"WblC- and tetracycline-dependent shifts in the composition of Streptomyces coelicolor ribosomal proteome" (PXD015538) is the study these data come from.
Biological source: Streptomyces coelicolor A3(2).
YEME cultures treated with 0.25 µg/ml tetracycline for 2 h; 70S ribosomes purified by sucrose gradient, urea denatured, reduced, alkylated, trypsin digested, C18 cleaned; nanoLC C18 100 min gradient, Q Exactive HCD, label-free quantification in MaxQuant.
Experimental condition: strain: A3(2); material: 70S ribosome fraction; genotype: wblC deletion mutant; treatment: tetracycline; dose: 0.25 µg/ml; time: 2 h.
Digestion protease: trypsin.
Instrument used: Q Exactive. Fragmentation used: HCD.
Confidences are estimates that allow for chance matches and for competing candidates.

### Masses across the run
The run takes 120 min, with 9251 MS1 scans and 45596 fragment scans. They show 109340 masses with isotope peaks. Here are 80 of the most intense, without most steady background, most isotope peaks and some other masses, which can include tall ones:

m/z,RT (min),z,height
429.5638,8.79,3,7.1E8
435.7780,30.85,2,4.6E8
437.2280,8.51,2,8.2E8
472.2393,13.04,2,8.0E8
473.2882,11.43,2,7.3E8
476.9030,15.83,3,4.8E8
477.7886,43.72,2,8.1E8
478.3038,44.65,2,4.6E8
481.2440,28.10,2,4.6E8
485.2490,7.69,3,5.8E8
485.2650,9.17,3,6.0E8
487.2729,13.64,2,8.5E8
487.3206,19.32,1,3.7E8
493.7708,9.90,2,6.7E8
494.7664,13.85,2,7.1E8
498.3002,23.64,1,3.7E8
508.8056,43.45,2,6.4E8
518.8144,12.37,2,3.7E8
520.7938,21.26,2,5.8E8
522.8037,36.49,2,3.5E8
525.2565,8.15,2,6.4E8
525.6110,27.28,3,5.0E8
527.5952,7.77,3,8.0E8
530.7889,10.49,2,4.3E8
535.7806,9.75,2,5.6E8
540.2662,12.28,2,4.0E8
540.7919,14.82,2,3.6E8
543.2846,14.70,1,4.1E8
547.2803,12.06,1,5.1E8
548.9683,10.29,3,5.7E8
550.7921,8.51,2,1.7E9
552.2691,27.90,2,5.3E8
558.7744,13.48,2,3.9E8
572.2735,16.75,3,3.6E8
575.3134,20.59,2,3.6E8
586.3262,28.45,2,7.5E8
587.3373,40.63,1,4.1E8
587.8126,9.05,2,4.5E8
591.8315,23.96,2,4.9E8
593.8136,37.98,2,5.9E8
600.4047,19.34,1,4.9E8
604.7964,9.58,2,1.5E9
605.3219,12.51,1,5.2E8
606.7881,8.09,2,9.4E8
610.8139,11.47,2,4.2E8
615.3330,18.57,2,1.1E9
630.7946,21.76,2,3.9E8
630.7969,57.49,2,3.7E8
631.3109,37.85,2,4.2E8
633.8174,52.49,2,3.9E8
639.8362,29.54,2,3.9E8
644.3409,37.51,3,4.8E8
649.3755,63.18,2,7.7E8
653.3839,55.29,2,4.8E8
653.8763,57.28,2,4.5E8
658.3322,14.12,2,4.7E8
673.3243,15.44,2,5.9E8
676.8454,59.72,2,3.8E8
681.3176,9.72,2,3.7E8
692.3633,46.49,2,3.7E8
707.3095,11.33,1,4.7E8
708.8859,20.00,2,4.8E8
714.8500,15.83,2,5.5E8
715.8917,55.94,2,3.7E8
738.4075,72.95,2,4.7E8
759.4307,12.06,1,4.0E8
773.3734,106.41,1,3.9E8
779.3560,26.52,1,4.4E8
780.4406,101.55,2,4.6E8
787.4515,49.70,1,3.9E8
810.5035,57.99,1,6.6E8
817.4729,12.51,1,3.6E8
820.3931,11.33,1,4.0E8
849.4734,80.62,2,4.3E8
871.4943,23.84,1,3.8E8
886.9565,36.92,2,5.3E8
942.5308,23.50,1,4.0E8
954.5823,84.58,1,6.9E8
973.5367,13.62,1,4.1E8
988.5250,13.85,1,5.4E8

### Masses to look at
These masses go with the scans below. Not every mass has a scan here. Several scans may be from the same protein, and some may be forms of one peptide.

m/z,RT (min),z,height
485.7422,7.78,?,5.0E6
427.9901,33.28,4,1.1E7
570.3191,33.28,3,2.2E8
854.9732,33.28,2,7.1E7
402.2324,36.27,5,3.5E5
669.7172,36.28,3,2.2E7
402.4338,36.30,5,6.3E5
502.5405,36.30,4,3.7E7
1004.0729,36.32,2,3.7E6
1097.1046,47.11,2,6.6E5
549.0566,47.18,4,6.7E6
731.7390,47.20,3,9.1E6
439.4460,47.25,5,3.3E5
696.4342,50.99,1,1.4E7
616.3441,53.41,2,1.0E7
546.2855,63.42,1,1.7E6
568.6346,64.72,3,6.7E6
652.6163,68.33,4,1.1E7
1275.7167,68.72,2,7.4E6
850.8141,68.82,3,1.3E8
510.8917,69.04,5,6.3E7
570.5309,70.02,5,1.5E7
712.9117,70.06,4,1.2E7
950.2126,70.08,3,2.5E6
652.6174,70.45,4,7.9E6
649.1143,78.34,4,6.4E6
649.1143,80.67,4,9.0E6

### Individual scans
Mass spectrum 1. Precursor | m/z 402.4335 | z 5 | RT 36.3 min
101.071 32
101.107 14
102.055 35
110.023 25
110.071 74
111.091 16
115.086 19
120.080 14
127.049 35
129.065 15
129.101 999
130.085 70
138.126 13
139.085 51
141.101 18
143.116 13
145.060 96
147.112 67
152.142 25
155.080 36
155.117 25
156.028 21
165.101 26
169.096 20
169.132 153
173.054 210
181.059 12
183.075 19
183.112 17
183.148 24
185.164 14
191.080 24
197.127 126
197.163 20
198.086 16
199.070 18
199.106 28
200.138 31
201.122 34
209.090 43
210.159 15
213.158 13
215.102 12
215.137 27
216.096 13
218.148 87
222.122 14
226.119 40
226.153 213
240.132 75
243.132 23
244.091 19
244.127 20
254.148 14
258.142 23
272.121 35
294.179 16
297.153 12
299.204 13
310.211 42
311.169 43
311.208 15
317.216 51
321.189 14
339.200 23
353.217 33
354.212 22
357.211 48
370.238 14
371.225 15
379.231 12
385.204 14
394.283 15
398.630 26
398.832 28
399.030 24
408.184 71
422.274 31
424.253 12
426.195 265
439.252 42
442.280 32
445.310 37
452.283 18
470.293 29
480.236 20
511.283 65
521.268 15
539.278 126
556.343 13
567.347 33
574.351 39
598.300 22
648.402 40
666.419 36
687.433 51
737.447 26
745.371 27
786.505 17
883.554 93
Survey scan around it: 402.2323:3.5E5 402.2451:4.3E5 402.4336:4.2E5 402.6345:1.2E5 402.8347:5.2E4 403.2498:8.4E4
Best candidate: EAKDLVDGAPKPVLEKVAK picked at isotope +1
Confidence: very strong, 99%
Source protein: Large ribosomal subunit protein bL12 (rplL, P41102)
Peak annotations: 101.107 -> immonium K | 102.055 -> a1 | 129.101 -> y1-H2O | 130.085 -> y1-NH3 | 147.112 -> y1 | 183.075 -> b2-H2O | 200.138 -> y2-H2O | 201.122 -> y2-NH3 | 218.148 -> y2 | 226.119 -> internal GAP | 244.091 -> internal DGA | 272.121 -> internal VDG | 299.204 -> y3-H2O | 310.211 -> internal PVL | 311.169 -> b3-H2O | 317.216 -> y3 | 353.217 -> internal LEK-H2O | 354.212 -> internal GAPK | 357.211 -> internal KDL | 370.238 -> y10+++ | 371.225 -> internal LEK | 385.204 -> internal LVDG | 398.630 -> p-H2O^5 | 398.832 -> p-H2O^5 isotope | 399.030 -> p-H2O^5 2nd isotope | 422.274 -> internal PKPV | 426.195 -> b4-H2O | 439.252 -> internal PVLE | 442.280 -> y8++ | 445.310 -> y4 | 470.293 -> internal VLEK | 539.278 -> b5-H2O | 556.343 -> y5-H2O | 567.347 -> internal PVLEK | 574.351 -> y5 | 687.433 -> y6 | 786.505 -> y7 | 883.554 -> y8

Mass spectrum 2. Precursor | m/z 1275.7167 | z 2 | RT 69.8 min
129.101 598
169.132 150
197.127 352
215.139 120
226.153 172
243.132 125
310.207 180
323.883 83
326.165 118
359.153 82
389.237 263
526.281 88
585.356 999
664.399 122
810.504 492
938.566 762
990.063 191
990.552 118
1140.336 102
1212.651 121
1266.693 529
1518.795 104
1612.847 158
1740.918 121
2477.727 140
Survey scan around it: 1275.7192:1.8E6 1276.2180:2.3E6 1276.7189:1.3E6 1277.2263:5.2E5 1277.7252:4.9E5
Best candidate: ELTSLGLKEAKDLVDGAPKPVLEK
Confidence: weak, 60%
Source protein: Large ribosomal subunit protein bL12 (rplL, P41102), if the peptide is right
Peak annotations: 129.101 -> y1-H2O | 169.132 -> internal PV-CO | 197.127 -> internal PV | 215.139 -> a2 | 226.153 -> internal PK | 243.132 -> b2 | 326.165 -> b3-H2O | 389.237 -> y3 | 526.281 -> b5-H2O | 585.356 -> y5 | 664.399 -> internal PKPVLE | 810.504 -> y7 | 938.566 -> y9 | 1740.918 -> b17

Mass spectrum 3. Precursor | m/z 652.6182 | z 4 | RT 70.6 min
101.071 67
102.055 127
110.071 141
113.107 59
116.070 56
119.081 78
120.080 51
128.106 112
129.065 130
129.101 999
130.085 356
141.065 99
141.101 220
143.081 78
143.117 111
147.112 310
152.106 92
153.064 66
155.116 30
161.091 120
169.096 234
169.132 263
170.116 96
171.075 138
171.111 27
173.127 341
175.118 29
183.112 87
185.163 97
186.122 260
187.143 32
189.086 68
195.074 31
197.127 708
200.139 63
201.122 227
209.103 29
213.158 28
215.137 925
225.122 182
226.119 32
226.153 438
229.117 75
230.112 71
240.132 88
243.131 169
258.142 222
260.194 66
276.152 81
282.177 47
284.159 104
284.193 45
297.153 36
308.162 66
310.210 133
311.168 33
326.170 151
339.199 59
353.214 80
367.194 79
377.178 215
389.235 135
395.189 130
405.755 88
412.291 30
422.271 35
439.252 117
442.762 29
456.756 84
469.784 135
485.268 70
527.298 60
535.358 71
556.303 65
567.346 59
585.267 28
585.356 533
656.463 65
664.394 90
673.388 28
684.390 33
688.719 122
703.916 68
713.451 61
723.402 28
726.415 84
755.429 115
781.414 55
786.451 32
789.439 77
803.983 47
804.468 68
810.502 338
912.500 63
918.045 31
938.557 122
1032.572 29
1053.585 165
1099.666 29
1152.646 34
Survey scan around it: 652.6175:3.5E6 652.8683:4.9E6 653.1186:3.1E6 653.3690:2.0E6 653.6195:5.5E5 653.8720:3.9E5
Best candidate: ELTSLGLK[Carbamidomethyl]EAKDLVDGAPKPVLEK
Confidence: very weak, 30%
Close rivals: ELTSLGLKEAK[Carbamidomethyl]DLVDGAPKPVLEK [very weak, 30%]; ELTSLGLKE[Carbamidomethyl]AKDLVDGAPKPVLEK [very weak, 5%]; ELTSLGLKEAKD[Carbamidomethyl]LVDGAPKPVLEK [very weak, 5%]
Source protein: Large ribosomal subunit protein bL12 (rplL, P41102), if the peptide is right
Peak annotations under the best match: 102.055 -> a1 | 129.101 -> y1-H2O | 130.085 -> y1-NH3 | 147.112 -> y1 | 215.137 -> a2 | 225.122 -> b2-H2O | 226.119 -> internal GAP | 243.131 -> b2 | 258.142 -> y2-H2O | 276.152 -> y2 | 284.193 -> internal LGL | 310.210 -> internal PVL | 326.170 -> b3-H2O | 389.235 -> y3 | 405.755 -> y7++ | 422.271 -> internal PKPV | 439.252 -> internal PVLE | 469.784 -> y9++ | 485.268 -> internal GLK[Carbamidomethyl]E | 527.298 -> y10++ | 535.358 -> internal PKPVL | 567.346 -> y5-H2O | 585.356 -> y5 | 664.394 -> internal PKPVLE | 688.719 -> y19+++ | 713.451 -> y6 | 726.415 -> y20+++ | 755.429 -> y21+++ | 810.502 -> y7 | 938.557 -> y9 | 1032.572 -> y19++ | 1053.585 -> y10 | 1152.646 -> y11

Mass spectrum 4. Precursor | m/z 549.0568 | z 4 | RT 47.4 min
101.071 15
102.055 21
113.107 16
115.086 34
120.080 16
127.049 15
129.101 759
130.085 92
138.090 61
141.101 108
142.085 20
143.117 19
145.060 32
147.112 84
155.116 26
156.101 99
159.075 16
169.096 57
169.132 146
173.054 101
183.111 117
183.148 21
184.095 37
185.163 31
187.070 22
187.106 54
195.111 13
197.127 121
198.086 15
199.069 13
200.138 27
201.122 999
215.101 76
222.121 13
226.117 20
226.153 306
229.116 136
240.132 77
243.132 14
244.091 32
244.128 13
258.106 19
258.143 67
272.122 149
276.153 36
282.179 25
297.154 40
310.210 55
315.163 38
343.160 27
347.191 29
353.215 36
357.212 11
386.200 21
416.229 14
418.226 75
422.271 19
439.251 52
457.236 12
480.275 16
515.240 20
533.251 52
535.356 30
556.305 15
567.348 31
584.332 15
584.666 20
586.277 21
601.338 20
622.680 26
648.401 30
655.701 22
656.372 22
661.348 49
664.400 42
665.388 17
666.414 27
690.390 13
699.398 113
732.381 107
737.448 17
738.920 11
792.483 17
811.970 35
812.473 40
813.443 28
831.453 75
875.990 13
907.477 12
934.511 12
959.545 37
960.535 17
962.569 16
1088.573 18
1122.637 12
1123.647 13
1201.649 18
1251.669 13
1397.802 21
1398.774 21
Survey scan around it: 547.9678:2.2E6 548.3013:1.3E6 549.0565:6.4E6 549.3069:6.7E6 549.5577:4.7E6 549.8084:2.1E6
Best candidate: DLVDGAPKPVLEKVAKDAAEK
Confidence: very strong, 99%
Source protein: Large ribosomal subunit protein bL12 (rplL, P41102)
Peak annotations: 102.055 -> immonium E | 129.101 -> y1-H2O | 130.085 -> y1-NH3 | 147.112 -> y1 | 201.122 -> a2 | 226.117 -> internal GAP | 229.116 -> b2 | 244.091 -> internal DGA | 258.106 -> internal DAA | 258.143 -> y2-H2O | 272.122 -> internal VDG | 276.153 -> y2 | 310.210 -> internal PVL | 315.163 -> internal AKD | 343.160 -> internal VDGA | 347.191 -> y3 | 357.212 -> internal EKV | 386.200 -> internal AKDA | 416.229 -> y8++ | 418.226 -> y4 | 422.271 -> internal PKPV | 439.251 -> internal PVLE | 480.275 -> y9++ | 515.240 -> y5-H2O | 533.251 -> y5 | 535.356 -> internal PKPVL | 567.348 -> internal PVLEK | 584.332 -> y17+++ | 584.666 -> y17+++ isotope | 601.338 -> y11++ | 622.680 -> y18+++ | 655.701 -> y19+++ | 661.348 -> y6 | 664.400 -> internal PKPVLE | 666.414 -> internal PVLEKV | 690.390 -> y13-H2O++ | 699.398 -> y13++ | 732.381 -> y7 | 811.970 -> y15++ | 812.473 -> y15++ isotope | 813.443 -> y8-H2O | 831.453 -> y8 | 875.990 -> y17++ | 959.545 -> y9 | 1397.802 -> y13

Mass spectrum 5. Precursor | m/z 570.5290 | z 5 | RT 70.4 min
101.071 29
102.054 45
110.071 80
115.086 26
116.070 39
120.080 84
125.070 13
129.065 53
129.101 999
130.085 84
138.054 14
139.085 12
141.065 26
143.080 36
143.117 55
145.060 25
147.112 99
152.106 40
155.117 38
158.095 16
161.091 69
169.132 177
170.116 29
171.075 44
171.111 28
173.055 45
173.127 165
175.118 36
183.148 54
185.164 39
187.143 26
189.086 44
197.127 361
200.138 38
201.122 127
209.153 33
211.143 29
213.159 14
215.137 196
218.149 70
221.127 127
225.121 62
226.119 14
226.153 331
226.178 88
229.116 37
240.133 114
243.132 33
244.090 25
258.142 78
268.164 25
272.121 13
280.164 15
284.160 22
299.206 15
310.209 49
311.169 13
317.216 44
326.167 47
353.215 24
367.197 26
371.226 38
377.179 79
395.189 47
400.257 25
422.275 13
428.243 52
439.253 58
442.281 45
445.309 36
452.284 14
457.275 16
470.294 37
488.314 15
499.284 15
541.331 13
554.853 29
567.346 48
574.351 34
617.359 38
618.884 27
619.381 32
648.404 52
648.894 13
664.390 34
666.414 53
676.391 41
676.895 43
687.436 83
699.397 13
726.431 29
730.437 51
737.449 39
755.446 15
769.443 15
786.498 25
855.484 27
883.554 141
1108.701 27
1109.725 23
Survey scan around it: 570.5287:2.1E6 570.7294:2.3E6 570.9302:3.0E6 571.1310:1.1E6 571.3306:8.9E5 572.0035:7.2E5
Best candidate: ELTSLGLKEAKDLVDGAPKPVLEKVAK
Confidence: strong, 90%
Source protein: Large ribosomal subunit protein bL12 (rplL, P41102)
Peak annotations: 102.054 -> a1 | 129.101 -> y1-H2O | 130.085 -> y1-NH3 | 147.112 -> y1 | 200.138 -> y2-H2O | 201.122 -> y2-NH3 | 215.137 -> a2 | 218.149 -> y2 | 225.121 -> b2-H2O | 240.133 -> internal SLG-H2O | 243.132 -> b2 | 244.090 -> internal DGA | 258.142 -> internal SLG | 272.121 -> internal VDG | 299.206 -> y3-H2O | 310.209 -> internal PVL | 317.216 -> y3 | 326.167 -> b3-H2O | 353.215 -> internal LKE-H2O | 371.226 -> internal LKE | 422.275 -> internal PKPV | 439.253 -> internal PVLE | 442.281 -> y8++ | 445.309 -> y4 | 457.275 -> internal KEAK | 470.294 -> internal VLEK | 554.853 -> y10++ | 567.346 -> internal PVLEK | 574.351 -> y5 | 618.884 -> y12++ | 619.381 -> y12++ isotope | 666.414 -> internal PVLEKV | 676.391 -> y13++ | 676.895 -> y13++ isotope | 687.436 -> y6 | 786.498 -> y7 | 883.554 -> y8 | 1108.701 -> y10

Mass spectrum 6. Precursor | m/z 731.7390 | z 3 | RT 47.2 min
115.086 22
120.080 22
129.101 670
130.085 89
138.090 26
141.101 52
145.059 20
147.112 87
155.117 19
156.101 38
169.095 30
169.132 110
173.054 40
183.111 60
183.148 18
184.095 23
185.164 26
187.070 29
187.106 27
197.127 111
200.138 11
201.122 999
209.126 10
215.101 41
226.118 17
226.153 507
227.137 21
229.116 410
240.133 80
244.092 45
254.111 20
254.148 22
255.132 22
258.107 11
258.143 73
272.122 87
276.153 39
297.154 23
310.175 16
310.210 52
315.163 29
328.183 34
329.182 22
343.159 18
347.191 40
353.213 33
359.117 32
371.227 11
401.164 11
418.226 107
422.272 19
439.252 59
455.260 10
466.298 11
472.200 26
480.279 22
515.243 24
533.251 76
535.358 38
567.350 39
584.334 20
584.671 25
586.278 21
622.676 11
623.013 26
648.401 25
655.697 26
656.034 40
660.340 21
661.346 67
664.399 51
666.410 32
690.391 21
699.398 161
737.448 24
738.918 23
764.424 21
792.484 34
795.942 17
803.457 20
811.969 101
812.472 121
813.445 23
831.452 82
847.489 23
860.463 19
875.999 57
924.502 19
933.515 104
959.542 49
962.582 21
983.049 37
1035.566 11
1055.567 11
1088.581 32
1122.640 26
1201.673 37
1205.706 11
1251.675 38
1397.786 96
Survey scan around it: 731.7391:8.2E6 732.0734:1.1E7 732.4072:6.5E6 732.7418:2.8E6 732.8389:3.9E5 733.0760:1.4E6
Same neutral mass as scan 4, in a different charge state and at about the same time. Shared peaks include that scan's y9, y9++, y13, y13++, y15++, y17++, y18+++ and y19+++.
Best candidate: DLVDGAPKPVLEKVAKDAAEK
Confidence: very strong, 99%
Source protein: Large ribosomal subunit protein bL12 (rplL, P41102)
Peak annotations: 129.101 -> y1-H2O | 130.085 -> y1-NH3 | 141.101 -> internal AP-CO | 145.059 -> internal DG-CO | 147.112 -> y1 | 169.095 -> internal AP | 169.132 -> internal PV-CO | 173.054 -> internal DG | 187.070 -> internal DA | 187.106 -> internal VD-CO | 197.127 -> internal PV | 200.138 -> internal AK | 201.122 -> a2 | 215.101 -> internal VD | 226.118 -> internal GAP | 226.153 -> internal PK | 229.116 -> b2 | 244.092 -> internal DGA | 258.107 -> internal DAA | 258.143 -> y2-H2O | 272.122 -> internal VDG | 276.153 -> y2 | 310.175 -> b3-H2O | 310.210 -> internal PVL | 315.163 -> internal AKD | 328.183 -> b3 | 329.182 -> y3-H2O | 343.159 -> internal VDGA | 347.191 -> y3 | 353.213 -> internal LEK-H2O | 371.227 -> internal LEK | 418.226 -> y4 | 422.272 -> internal PKPV | 439.252 -> internal PVLE | 480.279 -> y9++ | 515.243 -> y5-H2O | 533.251 -> y5 | 535.358 -> internal PKPVL | 622.676 -> y18+++ | 655.697 -> y19+++ | 656.034 -> y19+++ isotope | 661.346 -> y6 | 664.399 -> internal PKPVLE | 666.410 -> internal PVLEKV | 690.391 -> y13-H2O++ | 699.398 -> y13++ | 803.457 -> y15-NH3++ | 811.969 -> y15++ | 812.472 -> y15++ isotope | 813.445 -> y8-H2O | 831.452 -> y8 | 847.489 -> y16++ | 875.999 -> y17++ | 924.502 -> y18-H2O++ | 933.515 -> y18++ | 959.542 -> y9 | 983.049 -> y19++ | 1088.581 -> y10 | 1201.673 -> y11 | 1397.786 -> y13

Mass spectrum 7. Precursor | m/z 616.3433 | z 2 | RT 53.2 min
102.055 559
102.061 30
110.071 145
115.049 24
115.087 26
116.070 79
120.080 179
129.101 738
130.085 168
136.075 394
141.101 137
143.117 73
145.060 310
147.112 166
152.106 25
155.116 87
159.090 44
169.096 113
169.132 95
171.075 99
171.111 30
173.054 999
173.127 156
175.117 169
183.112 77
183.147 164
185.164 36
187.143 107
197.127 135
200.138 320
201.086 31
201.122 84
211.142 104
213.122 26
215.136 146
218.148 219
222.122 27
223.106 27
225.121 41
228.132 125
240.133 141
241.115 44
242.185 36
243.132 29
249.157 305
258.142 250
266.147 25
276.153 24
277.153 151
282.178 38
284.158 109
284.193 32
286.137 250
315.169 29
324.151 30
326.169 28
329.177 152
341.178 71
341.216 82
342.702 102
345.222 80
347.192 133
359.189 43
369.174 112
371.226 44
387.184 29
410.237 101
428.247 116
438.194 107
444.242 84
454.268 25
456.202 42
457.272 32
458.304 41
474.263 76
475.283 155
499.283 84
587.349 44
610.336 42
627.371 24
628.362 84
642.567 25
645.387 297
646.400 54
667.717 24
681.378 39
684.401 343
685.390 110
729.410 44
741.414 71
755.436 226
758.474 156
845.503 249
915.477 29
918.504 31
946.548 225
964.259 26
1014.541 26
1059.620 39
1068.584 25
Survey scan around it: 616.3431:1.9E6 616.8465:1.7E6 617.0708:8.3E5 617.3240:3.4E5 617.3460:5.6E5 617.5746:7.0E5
Best candidate: [Carbamyl]-ELTSLGLKEAK
Confidence: strong, 90%
Source protein: Large ribosomal subunit protein bL12 (rplL, P41102)
Peak annotations: 102.055 -> immonium E | 129.101 -> y1-H2O | 130.085 -> y1-NH3 | 145.060 -> a1 | 147.112 -> y1 | 173.054 -> b1 | 200.138 -> y2-H2O | 201.122 -> y2-NH3 | 218.148 -> y2 | 258.142 -> a2 | 284.193 -> internal LGL | 286.137 -> b2 | 329.177 -> y3-H2O | 347.192 -> y3 | 359.189 -> a3 | 369.174 -> b3-H2O | 371.226 -> y7-NH3++ | 387.184 -> b3 | 428.247 -> internal GLKE | 456.202 -> b4-H2O | 457.272 -> y4-H2O | 475.283 -> y4 | 627.371 -> y6-H2O | 628.362 -> y6-NH3 | 645.387 -> y6 | 758.474 -> y7 | 845.503 -> y8 | 946.548 -> y9 | 1014.541 -> b9

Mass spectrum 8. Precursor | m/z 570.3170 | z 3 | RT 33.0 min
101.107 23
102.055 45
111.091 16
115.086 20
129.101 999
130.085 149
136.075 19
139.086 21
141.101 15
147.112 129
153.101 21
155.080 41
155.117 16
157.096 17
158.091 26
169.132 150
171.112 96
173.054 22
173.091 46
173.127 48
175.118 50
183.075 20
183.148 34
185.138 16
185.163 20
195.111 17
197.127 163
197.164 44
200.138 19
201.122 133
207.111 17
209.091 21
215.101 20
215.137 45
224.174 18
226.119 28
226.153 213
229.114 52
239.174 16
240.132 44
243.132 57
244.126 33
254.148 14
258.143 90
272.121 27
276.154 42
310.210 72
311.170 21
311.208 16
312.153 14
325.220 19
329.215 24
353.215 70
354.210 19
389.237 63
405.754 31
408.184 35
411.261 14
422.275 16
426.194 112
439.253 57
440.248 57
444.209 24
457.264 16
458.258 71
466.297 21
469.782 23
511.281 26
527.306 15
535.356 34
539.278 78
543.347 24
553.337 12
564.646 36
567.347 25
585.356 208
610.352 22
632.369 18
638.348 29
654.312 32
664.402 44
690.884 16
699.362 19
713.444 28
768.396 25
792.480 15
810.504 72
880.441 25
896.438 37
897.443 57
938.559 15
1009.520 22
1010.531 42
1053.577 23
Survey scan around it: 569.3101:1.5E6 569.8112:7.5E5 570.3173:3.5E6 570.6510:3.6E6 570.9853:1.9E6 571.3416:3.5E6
Best candidate: EAKDLVDGAPKPVLEK
Confidence: very strong, 99%
Source protein: Large ribosomal subunit protein bL12 (rplL, P41102)
Peak annotations: 101.107 -> immonium K | 102.055 -> a1 | 129.101 -> y1-H2O | 130.085 -> y1-NH3 | 147.112 -> y1 | 173.091 -> a2 | 183.075 -> b2-H2O | 258.143 -> y2-H2O | 272.121 -> internal VDG | 276.154 -> y2 | 310.210 -> internal PVL | 311.170 -> b3-H2O | 312.153 -> b3-NH3 | 325.220 -> internal KPV | 354.210 -> internal GAPK | 389.237 -> y3 | 405.754 -> y7++ | 422.275 -> internal PKPV | 426.194 -> b4-H2O | 439.253 -> internal PVLE | 444.209 -> b4 | 469.782 -> y9++ | 527.306 -> y15+++ | 535.356 -> internal PKPVL | 539.278 -> b5-H2O | 564.646 -> p-NH3+++ | 567.347 -> y5-H2O | 585.356 -> y5 | 638.348 -> b6-H2O | 664.402 -> internal PKPVLE | 690.884 -> y13++ | 713.444 -> y6 | 810.504 -> y7 | 938.559 -> y9 | 1053.577 -> y10

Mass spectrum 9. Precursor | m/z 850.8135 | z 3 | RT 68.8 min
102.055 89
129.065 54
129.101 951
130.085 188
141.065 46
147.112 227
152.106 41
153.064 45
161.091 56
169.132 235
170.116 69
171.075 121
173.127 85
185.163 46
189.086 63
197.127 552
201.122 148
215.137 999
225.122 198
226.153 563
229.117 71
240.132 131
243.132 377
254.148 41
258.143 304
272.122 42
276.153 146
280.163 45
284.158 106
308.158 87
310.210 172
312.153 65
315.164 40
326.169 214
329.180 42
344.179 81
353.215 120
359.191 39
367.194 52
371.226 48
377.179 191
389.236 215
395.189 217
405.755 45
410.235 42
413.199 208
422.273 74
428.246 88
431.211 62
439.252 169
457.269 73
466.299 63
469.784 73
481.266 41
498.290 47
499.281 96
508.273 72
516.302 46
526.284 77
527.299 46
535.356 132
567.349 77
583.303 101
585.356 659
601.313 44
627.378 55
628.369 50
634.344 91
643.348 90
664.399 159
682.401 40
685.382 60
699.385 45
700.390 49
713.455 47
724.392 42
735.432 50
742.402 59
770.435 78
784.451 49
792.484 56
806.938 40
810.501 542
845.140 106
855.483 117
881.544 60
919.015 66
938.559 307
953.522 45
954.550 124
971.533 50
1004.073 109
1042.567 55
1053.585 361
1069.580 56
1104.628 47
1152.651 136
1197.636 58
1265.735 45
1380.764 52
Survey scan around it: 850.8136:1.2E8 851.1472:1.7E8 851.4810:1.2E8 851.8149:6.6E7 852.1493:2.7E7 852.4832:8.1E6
Relative to scan 5, the neutral mass is about 298.19 Da lighter. Recurring here: scan 5's b2 and y1. Shifted by that mass, divided by the ion's charge: that scan's y5 to 276.153 (y2 here), y6 to 389.236 (y3 here), y8 to 585.356 (y5 here), y10 to 810.501 (y7 here), y10++ to 405.755 (y7++ here).
Best candidate: ELTSLGLKEAKDLVDGAPKPVLEK
Confidence: very strong, 99%
Source protein: Large ribosomal subunit protein bL12 (rplL, P41102)
Peak annotations: 102.055 -> a1 | 129.065 -> internal GA | 129.101 -> y1-H2O | 130.085 -> y1-NH3 | 147.112 -> y1 | 161.091 -> internal TS-CO | 169.132 -> internal PV-CO | 171.075 -> internal TS-H2O | 173.127 -> internal SL-CO | 189.086 -> internal TS | 197.127 -> internal PV | 201.122 -> internal SL | 215.137 -> a2 | 225.122 -> b2-H2O | 226.153 -> internal PK | 229.117 -> internal DL | 243.132 -> b2 | 258.143 -> y2-H2O | 272.122 -> internal VDG | 276.153 -> y2 | 310.210 -> internal PVL | 315.164 -> internal AKD | 326.169 -> b3-H2O | 329.180 -> internal KEA | 344.179 -> b3 | 359.191 -> internal TSLG | 371.226 -> y3-H2O | 389.236 -> y3 | 405.755 -> y7++ | 413.199 -> b4-H2O | 422.273 -> internal PKPV | 428.246 -> internal GLKE | 431.211 -> b4 | 439.252 -> internal PVLE | 469.784 -> y9++ | 526.284 -> b5-H2O | 527.299 -> y10++ | 535.356 -> internal PKPVL | 567.349 -> y5-H2O | 583.303 -> b6-H2O | 585.356 -> y5 | 601.313 -> b6 | 634.344 -> b12-H2O++ | 643.348 -> b12++ | 664.399 -> internal PKPVLE | 713.455 -> y6 | 792.484 -> y7-H2O | 806.938 -> b15++ | 810.501 -> y7 | 845.140 -> p-NH3+++ | 881.544 -> y8 | 919.015 -> y17++ | 938.559 -> y9 | 953.522 -> b9-H2O | 971.533 -> b9 | 1004.073 -> y19++ | 1042.567 -> b10 | 1053.585 -> y10 | 1152.651 -> y11 | 1265.735 -> y12 | 1380.764 -> y13

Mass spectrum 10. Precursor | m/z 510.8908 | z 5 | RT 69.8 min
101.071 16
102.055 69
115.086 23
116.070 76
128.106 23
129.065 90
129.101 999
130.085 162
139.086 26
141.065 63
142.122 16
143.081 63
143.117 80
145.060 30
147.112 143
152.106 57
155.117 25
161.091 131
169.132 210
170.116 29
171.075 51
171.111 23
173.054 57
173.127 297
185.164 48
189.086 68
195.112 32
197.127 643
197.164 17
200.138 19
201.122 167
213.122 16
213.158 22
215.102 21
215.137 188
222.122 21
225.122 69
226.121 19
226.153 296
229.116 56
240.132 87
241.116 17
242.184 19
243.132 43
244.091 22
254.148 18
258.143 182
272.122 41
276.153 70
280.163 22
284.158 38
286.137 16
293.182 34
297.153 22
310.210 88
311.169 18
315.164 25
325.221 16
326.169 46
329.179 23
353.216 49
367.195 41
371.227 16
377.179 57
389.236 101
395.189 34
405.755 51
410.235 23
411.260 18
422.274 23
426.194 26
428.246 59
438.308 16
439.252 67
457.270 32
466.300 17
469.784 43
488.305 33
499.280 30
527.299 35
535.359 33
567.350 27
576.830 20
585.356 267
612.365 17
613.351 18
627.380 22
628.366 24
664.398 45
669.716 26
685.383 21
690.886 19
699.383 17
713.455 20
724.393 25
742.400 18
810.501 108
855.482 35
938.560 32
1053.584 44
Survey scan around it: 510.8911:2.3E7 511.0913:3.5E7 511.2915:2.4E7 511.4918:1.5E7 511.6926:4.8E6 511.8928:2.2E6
Same neutral mass as scan 9, in a different charge state. Recurring here: that scan's y5, y6, y7, y7++, y9, y9++, y10 and y10++.
Best candidate: ELTSLGLKEAKDLVDGAPKPVLEK
Confidence: very strong, 98%
Source protein: Large ribosomal subunit protein bL12 (rplL, P41102)
Peak annotations: 102.055 -> a1 | 129.101 -> y1-H2O | 130.085 -> y1-NH3 | 147.112 -> y1 | 215.137 -> a2 | 225.122 -> b2-H2O | 243.132 -> b2 | 244.091 -> internal DGA | 258.143 -> y2-H2O | 272.122 -> internal VDG | 276.153 -> y2 | 293.182 -> y5++ | 310.210 -> internal PVL | 311.169 -> internal KEA-H2O | 315.164 -> internal AKD | 325.221 -> internal KPV | 326.169 -> b3-H2O | 329.179 -> internal KEA | 371.227 -> y3-H2O | 389.236 -> y3 | 405.755 -> y7++ | 422.274 -> internal PKPV | 428.246 -> internal GLKE | 439.252 -> internal PVLE | 457.270 -> internal KEAK | 469.784 -> y9++ | 488.305 -> y4 | 527.299 -> y10++ | 535.359 -> internal PKPVL | 567.350 -> y5-H2O | 576.830 -> y11++ | 585.356 -> y5 | 664.398 -> internal PKPVLE | 669.716 -> y19+++ | 690.886 -> y13++ | 713.455 -> y6 | 810.501 -> y7 | 938.560 -> y9 | 1053.584 -> y10

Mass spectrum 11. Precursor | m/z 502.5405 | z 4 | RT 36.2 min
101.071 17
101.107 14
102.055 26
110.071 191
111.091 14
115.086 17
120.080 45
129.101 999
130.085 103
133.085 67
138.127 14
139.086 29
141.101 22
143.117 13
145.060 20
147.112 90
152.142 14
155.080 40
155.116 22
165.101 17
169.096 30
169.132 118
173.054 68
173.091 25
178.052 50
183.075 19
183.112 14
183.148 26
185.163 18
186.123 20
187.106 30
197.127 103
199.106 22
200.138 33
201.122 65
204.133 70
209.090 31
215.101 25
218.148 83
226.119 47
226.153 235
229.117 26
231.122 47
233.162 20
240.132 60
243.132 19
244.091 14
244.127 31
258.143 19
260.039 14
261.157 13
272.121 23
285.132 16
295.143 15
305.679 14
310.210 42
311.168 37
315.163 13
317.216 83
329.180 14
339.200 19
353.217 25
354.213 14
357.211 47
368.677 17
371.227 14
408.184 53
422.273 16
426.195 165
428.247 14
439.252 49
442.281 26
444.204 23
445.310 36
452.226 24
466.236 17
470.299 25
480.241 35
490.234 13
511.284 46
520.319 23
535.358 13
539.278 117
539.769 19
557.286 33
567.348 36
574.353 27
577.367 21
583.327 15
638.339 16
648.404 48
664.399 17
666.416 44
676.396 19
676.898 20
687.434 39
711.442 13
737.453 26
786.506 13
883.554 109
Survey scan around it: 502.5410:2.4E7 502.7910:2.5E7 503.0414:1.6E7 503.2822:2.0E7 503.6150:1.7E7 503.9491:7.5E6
Compared with scan 8, the neutral mass is about 298.20 Da heavier. Shared peaks include scan 8's b4 and y1. Moved by the same mass: that scan's y2 to 574.353 (y5 here), y3 to 687.434 (y6 here), y5 to 883.554 (y8 here).
Best candidate: EAKDLVDGAPKPVLEKVAK
Confidence: very strong, 99%
Source protein: Large ribosomal subunit protein bL12 (rplL, P41102)
Peak annotations: 101.107 -> immonium K | 102.055 -> a1 | 129.101 -> y1-H2O | 130.085 -> y1-NH3 | 147.112 -> y1 | 173.091 -> a2 | 183.075 -> b2-H2O | 200.138 -> y2-H2O | 201.122 -> y2-NH3 | 218.148 -> y2 | 226.119 -> internal GAP | 244.091 -> internal DGA | 272.121 -> internal VDG | 310.210 -> internal PVL | 311.168 -> b3-H2O | 315.163 -> internal AKD | 317.216 -> y3 | 329.180 -> b3 | 353.217 -> internal LEK-H2O | 354.213 -> internal GAPK | 357.211 -> internal KDL | 371.227 -> internal LEK | 422.273 -> internal PKPV | 426.195 -> b4-H2O | 428.247 -> internal AKDL | 439.252 -> internal PVLE | 442.281 -> y8++ | 444.204 -> b4 | 445.310 -> y4 | 490.234 -> b10-NH3++ | 535.358 -> internal PKPVL | 539.278 -> b5-H2O | 557.286 -> b5 | 567.348 -> internal PVLEK | 574.353 -> y5 | 664.399 -> internal PKPVLE | 666.416 -> internal PVLEKV | 676.396 -> y13++ | 676.898 -> y13++ isotope | 687.434 -> y6 | 786.506 -> y7 | 883.554 -> y8

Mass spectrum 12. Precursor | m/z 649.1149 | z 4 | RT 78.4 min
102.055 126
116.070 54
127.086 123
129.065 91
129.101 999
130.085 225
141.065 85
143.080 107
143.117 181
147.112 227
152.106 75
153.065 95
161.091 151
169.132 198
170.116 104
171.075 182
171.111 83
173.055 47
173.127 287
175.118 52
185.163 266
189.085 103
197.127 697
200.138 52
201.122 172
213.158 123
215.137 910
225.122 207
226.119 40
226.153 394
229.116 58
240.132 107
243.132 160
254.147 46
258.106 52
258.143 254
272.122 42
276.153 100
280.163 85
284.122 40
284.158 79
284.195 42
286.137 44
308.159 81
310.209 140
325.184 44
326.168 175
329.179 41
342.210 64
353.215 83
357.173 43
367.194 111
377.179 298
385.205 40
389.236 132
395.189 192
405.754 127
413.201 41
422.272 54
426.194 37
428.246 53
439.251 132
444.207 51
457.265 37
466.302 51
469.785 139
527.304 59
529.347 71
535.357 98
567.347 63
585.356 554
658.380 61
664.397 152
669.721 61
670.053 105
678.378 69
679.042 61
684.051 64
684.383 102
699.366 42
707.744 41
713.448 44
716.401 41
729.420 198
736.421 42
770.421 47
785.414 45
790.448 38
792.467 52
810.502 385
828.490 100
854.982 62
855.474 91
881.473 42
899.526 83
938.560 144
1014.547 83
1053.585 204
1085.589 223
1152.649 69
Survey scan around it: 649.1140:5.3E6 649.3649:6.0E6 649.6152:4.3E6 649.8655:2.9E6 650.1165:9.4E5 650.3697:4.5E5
Best candidate: ELTSLGLK[Carbamyl]EAKDLVDGAPKPVLEK
Confidence: very weak, 35%
Close rivals: ELTSLGLKEAK[Carbamyl]DLVDGAPKPVLEK [very weak, 5%]
Source protein: Large ribosomal subunit protein bL12 (rplL, P41102), if the peptide is right
Peak annotations under the best match: 102.055 -> a1 | 129.101 -> y1-H2O | 130.085 -> y1-NH3 | 147.112 -> y1 | 215.137 -> a2 | 225.122 -> b2-H2O | 226.119 -> internal GAP | 243.132 -> b2 | 258.143 -> y2-H2O | 272.122 -> internal VDG | 276.153 -> y2 | 284.195 -> internal LGL | 310.209 -> internal PVL | 326.168 -> b3-H2O | 329.179 -> internal EAK | 342.210 -> internal GLK[Carbamyl] | 385.205 -> internal LVDG | 389.236 -> y3 | 405.754 -> y7++ | 413.201 -> b4-H2O | 422.272 -> internal PKPV | 428.246 -> internal AKDL | 439.251 -> internal PVLE | 444.207 -> internal EAKD | 469.785 -> y9++ | 535.357 -> internal PKPVL | 567.347 -> y5-H2O | 585.356 -> y5 | 664.397 -> internal PKPVLE | 684.051 -> y19+++ | 684.383 -> y19+++ isotope | 713.448 -> y6 | 790.448 -> y15++ | 810.502 -> y7 | 938.560 -> y9 | 1014.547 -> b9 | 1053.585 -> y10 | 1152.649 -> y11

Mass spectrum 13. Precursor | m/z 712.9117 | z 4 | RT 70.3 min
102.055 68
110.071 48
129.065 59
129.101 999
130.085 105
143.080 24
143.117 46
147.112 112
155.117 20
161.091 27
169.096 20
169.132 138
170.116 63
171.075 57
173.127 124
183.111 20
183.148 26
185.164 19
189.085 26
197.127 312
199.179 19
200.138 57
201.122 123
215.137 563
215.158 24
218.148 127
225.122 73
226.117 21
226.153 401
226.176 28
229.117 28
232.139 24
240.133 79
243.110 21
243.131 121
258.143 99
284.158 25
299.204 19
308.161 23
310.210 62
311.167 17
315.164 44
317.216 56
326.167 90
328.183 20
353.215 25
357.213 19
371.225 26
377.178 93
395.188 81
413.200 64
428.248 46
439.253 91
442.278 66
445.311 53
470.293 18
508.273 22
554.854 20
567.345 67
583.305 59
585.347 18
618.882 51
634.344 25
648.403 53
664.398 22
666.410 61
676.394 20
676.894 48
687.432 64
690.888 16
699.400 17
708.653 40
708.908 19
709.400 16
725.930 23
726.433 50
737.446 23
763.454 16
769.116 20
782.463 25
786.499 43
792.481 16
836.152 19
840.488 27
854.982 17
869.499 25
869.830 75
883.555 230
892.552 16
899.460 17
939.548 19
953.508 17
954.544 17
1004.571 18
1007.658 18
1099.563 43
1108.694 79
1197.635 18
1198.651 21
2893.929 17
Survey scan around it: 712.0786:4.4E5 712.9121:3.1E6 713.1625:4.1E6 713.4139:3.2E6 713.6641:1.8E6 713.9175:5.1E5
The same neutral mass as scan 5, in a different charge state and at about the same time. The peaks in common include scan 5's y6, y7, y8, y8++, y10, y10++, y12++ and y13++.
Best candidate: ELTSLGLKEAKDLVDGAPKPVLEKVAK
Confidence: very strong, 99%
Source protein: Large ribosomal subunit protein bL12 (rplL, P41102)
Peak annotations: 102.055 -> a1 | 129.101 -> y1-H2O | 130.085 -> y1-NH3 | 147.112 -> y1 | 200.138 -> y2-H2O | 201.122 -> y2-NH3 | 215.137 -> a2 | 218.148 -> y2 | 225.122 -> b2-H2O | 226.117 -> internal GAP | 240.133 -> internal SLG-H2O | 243.131 -> b2 | 258.143 -> internal SLG | 299.204 -> y3-H2O | 310.210 -> internal PVL | 315.164 -> internal AKD | 317.216 -> y3 | 326.167 -> b3-H2O | 328.183 -> internal DLV | 353.215 -> internal LKE-H2O | 371.225 -> internal LKE | 413.200 -> b4-H2O | 428.248 -> internal GLKE | 439.253 -> internal PVLE | 442.278 -> y8++ | 445.311 -> y4 | 470.293 -> internal VLEK | 554.854 -> y10++ | 567.345 -> internal PVLEK | 583.305 -> b6-H2O | 618.882 -> y12++ | 634.344 -> b12-H2O++ | 664.398 -> internal PKPVLE | 666.410 -> internal PVLEKV | 676.394 -> y13++ | 687.432 -> y6 | 690.888 -> b13-H2O++ | 708.653 -> p-NH3++++ | 708.908 -> p-NH3++++ isotope | 725.930 -> y14++ | 769.116 -> y22+++ | 782.463 -> y15++ | 786.499 -> y7 | 869.499 -> y25+++ | 869.830 -> y25+++ isotope | 883.555 -> y8 | 939.548 -> y18++ | 953.508 -> b9-H2O | 1108.694 -> y10

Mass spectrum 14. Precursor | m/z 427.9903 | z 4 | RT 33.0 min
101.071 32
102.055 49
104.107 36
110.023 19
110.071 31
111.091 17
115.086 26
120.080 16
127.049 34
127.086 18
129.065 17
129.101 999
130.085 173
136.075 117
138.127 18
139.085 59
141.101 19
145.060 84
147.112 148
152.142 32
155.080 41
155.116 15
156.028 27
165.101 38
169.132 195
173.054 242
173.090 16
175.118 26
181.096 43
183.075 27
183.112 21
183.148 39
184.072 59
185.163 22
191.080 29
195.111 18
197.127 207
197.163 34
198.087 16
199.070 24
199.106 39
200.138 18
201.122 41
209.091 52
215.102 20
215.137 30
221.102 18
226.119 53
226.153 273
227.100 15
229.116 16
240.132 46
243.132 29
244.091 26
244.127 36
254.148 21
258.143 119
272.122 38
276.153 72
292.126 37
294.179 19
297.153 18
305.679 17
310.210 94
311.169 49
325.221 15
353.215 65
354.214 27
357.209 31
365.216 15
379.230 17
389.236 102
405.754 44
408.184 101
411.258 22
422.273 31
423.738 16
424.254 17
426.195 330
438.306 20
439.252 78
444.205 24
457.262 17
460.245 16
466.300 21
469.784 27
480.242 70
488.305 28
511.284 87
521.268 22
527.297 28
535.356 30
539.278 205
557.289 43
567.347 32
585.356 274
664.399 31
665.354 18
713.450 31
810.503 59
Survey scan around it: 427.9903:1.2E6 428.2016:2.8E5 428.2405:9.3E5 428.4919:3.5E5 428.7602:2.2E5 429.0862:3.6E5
Same neutral mass as scan 8, at another charge and at about the same time. Recurring here: that scan's y1, y2, y3, y5, y6, y7, y7++ and y9++.
Best candidate: EAKDLVDGAPKPVLEK
Confidence: very strong, 99%
Source protein: Large ribosomal subunit protein bL12 (rplL, P41102)
Peak annotations: 102.055 -> a1 | 129.101 -> y1-H2O | 130.085 -> y1-NH3 | 147.112 -> y1 | 173.090 -> a2 | 183.075 -> b2-H2O | 226.119 -> internal GAP | 244.091 -> internal DGA | 258.143 -> y2-H2O | 272.122 -> internal VDG | 276.153 -> y2 | 310.210 -> internal PVL | 311.169 -> b3-H2O | 325.221 -> internal KPV | 357.209 -> internal KDL | 389.236 -> y3 | 405.754 -> y7++ | 422.273 -> internal PKPV | 426.195 -> b4-H2O | 438.306 -> internal KPVL | 439.252 -> internal PVLE | 444.205 -> b4 | 469.784 -> y9++ | 488.305 -> y4 | 527.297 -> y10++ | 535.356 -> internal PKPVL | 539.278 -> b5-H2O | 557.289 -> b5 | 567.347 -> y5-H2O | 585.356 -> y5 | 664.399 -> internal PKPVLE | 713.450 -> y6 | 810.503 -> y7

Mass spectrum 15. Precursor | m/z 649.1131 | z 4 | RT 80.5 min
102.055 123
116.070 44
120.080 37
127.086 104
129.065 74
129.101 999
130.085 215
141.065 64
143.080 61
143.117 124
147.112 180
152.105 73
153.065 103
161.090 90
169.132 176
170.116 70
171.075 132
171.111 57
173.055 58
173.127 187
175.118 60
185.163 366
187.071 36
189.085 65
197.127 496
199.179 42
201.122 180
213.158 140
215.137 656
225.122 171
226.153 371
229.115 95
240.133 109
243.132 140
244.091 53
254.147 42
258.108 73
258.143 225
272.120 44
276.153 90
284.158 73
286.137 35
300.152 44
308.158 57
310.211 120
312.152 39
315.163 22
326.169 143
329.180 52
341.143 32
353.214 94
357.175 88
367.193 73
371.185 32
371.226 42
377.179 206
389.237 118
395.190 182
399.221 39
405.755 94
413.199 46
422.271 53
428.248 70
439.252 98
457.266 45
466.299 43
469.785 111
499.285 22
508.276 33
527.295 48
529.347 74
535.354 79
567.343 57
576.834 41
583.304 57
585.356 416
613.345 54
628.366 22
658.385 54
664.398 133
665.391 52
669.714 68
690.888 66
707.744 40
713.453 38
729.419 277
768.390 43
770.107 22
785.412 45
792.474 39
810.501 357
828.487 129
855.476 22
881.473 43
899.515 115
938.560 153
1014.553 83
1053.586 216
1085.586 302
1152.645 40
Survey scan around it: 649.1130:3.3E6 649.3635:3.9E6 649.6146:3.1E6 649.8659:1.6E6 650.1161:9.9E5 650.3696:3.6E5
Best candidate: unidentified

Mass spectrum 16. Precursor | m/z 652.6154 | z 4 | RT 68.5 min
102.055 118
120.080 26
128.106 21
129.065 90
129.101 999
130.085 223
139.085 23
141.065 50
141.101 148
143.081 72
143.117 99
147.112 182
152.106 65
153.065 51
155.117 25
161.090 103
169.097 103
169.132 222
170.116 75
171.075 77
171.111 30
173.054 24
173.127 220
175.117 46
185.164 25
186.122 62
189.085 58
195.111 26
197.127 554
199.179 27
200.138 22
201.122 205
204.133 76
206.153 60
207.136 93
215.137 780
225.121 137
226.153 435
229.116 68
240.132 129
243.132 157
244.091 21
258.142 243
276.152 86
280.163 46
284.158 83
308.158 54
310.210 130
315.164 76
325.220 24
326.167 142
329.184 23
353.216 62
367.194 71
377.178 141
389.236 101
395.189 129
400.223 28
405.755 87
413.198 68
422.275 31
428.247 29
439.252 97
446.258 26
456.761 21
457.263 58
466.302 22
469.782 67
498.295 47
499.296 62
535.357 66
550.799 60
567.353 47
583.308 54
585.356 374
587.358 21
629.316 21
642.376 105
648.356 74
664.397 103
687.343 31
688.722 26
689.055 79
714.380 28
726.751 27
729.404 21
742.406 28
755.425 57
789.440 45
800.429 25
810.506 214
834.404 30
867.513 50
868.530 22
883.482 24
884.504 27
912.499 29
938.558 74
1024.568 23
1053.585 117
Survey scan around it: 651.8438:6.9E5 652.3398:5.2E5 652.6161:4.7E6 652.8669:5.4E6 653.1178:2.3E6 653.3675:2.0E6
Best candidate: ELTSLGLKEAK[Carbamidomethyl]DLVDGAPKPVLEK
Confidence: very weak, 30%
Close rivals: ELTSLGLKEAKD[Carbamidomethyl]LVDGAPKPVLEK [very weak, 5%]
Source protein: Large ribosomal subunit protein bL12 (rplL, P41102), if the peptide is right
Peak annotations under the best match: 102.055 -> a1 | 129.101 -> y1-H2O | 130.085 -> y1-NH3 | 147.112 -> y1 | 215.137 -> a2 | 225.121 -> b2-H2O | 243.132 -> b2 | 244.091 -> internal DGA | 258.142 -> y2-H2O | 276.152 -> y2 | 310.210 -> internal PVL | 325.220 -> internal KPV | 326.167 -> b3-H2O | 389.236 -> y3 | 405.755 -> y7++ | 413.198 -> b4-H2O | 422.275 -> internal PKPV | 428.247 -> internal GLKE | 439.252 -> internal PVLE | 469.782 -> y9++ | 535.357 -> internal PKPVL | 583.308 -> b6-H2O | 585.356 -> y5 | 648.356 -> p-NH3++++ | 664.397 -> internal PKPVLE | 688.722 -> y19+++ | 755.425 -> y21+++ | 810.506 -> y7 | 883.482 -> y16++ | 938.558 -> y9 | 1024.568 -> b10-H2O | 1053.585 -> y10

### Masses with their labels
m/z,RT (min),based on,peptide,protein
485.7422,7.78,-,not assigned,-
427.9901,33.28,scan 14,EAKDLVDGAPKPVLEK,rplL
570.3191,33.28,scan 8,EAKDLVDGAPKPVLEK,rplL
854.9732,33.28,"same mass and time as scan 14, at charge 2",EAKDLVDGAPKPVLEK,rplL
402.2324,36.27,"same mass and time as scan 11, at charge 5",EAKDLVDGAPKPVLEKVAK,rplL
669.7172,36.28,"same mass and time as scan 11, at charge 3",EAKDLVDGAPKPVLEKVAK,rplL
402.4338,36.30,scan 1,EAKDLVDGAPKPVLEKVAK picked at isotope +1,rplL
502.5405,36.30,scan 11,EAKDLVDGAPKPVLEKVAK,rplL
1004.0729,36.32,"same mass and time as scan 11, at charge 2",EAKDLVDGAPKPVLEKVAK,rplL
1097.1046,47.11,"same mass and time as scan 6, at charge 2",DLVDGAPKPVLEKVAKDAAEK,rplL
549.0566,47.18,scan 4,DLVDGAPKPVLEKVAKDAAEK,rplL
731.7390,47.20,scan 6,DLVDGAPKPVLEKVAKDAAEK,rplL
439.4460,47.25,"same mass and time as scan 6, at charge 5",DLVDGAPKPVLEKVAKDAAEK,rplL
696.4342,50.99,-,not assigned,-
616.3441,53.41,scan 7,[Carbamyl]-ELTSLGLKEAK,rplL
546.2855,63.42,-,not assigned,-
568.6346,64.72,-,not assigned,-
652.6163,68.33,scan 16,ELTSLGLKEAK[Carbamidomethyl]DLVDGAPKPVLEK (only a guess),"rplL, if the peptide is right"
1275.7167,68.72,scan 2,ELTSLGLKEAKDLVDGAPKPVLEK (uncertain),"rplL, if the peptide is right"
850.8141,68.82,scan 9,ELTSLGLKEAKDLVDGAPKPVLEK,rplL
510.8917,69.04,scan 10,ELTSLGLKEAKDLVDGAPKPVLEK,rplL
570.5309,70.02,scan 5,ELTSLGLKEAKDLVDGAPKPVLEKVAK,rplL
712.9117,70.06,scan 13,ELTSLGLKEAKDLVDGAPKPVLEKVAK,rplL
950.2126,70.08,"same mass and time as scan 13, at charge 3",ELTSLGLKEAKDLVDGAPKPVLEKVAK,rplL
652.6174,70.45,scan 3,ELTSLGLK[Carbamidomethyl]EAKDLVDGAPKPVLEK (only a guess),"rplL, if the peptide is right"
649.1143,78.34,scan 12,ELTSLGLK[Carbamyl]EAKDLVDGAPKPVLEK (only a guess),"rplL, if the peptide is right"
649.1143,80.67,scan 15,not assigned,-

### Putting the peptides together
- Scans 1, 4, 5, 6, 7, 8, 9, 10, 11, 13 and 14: 6 peptides of Large ribosomal subunit protein bL12 (rplL, P41102). These scans cover residues 81-112 of its 127 residues. Scans 2, 3, 12 and 16 may belong here too.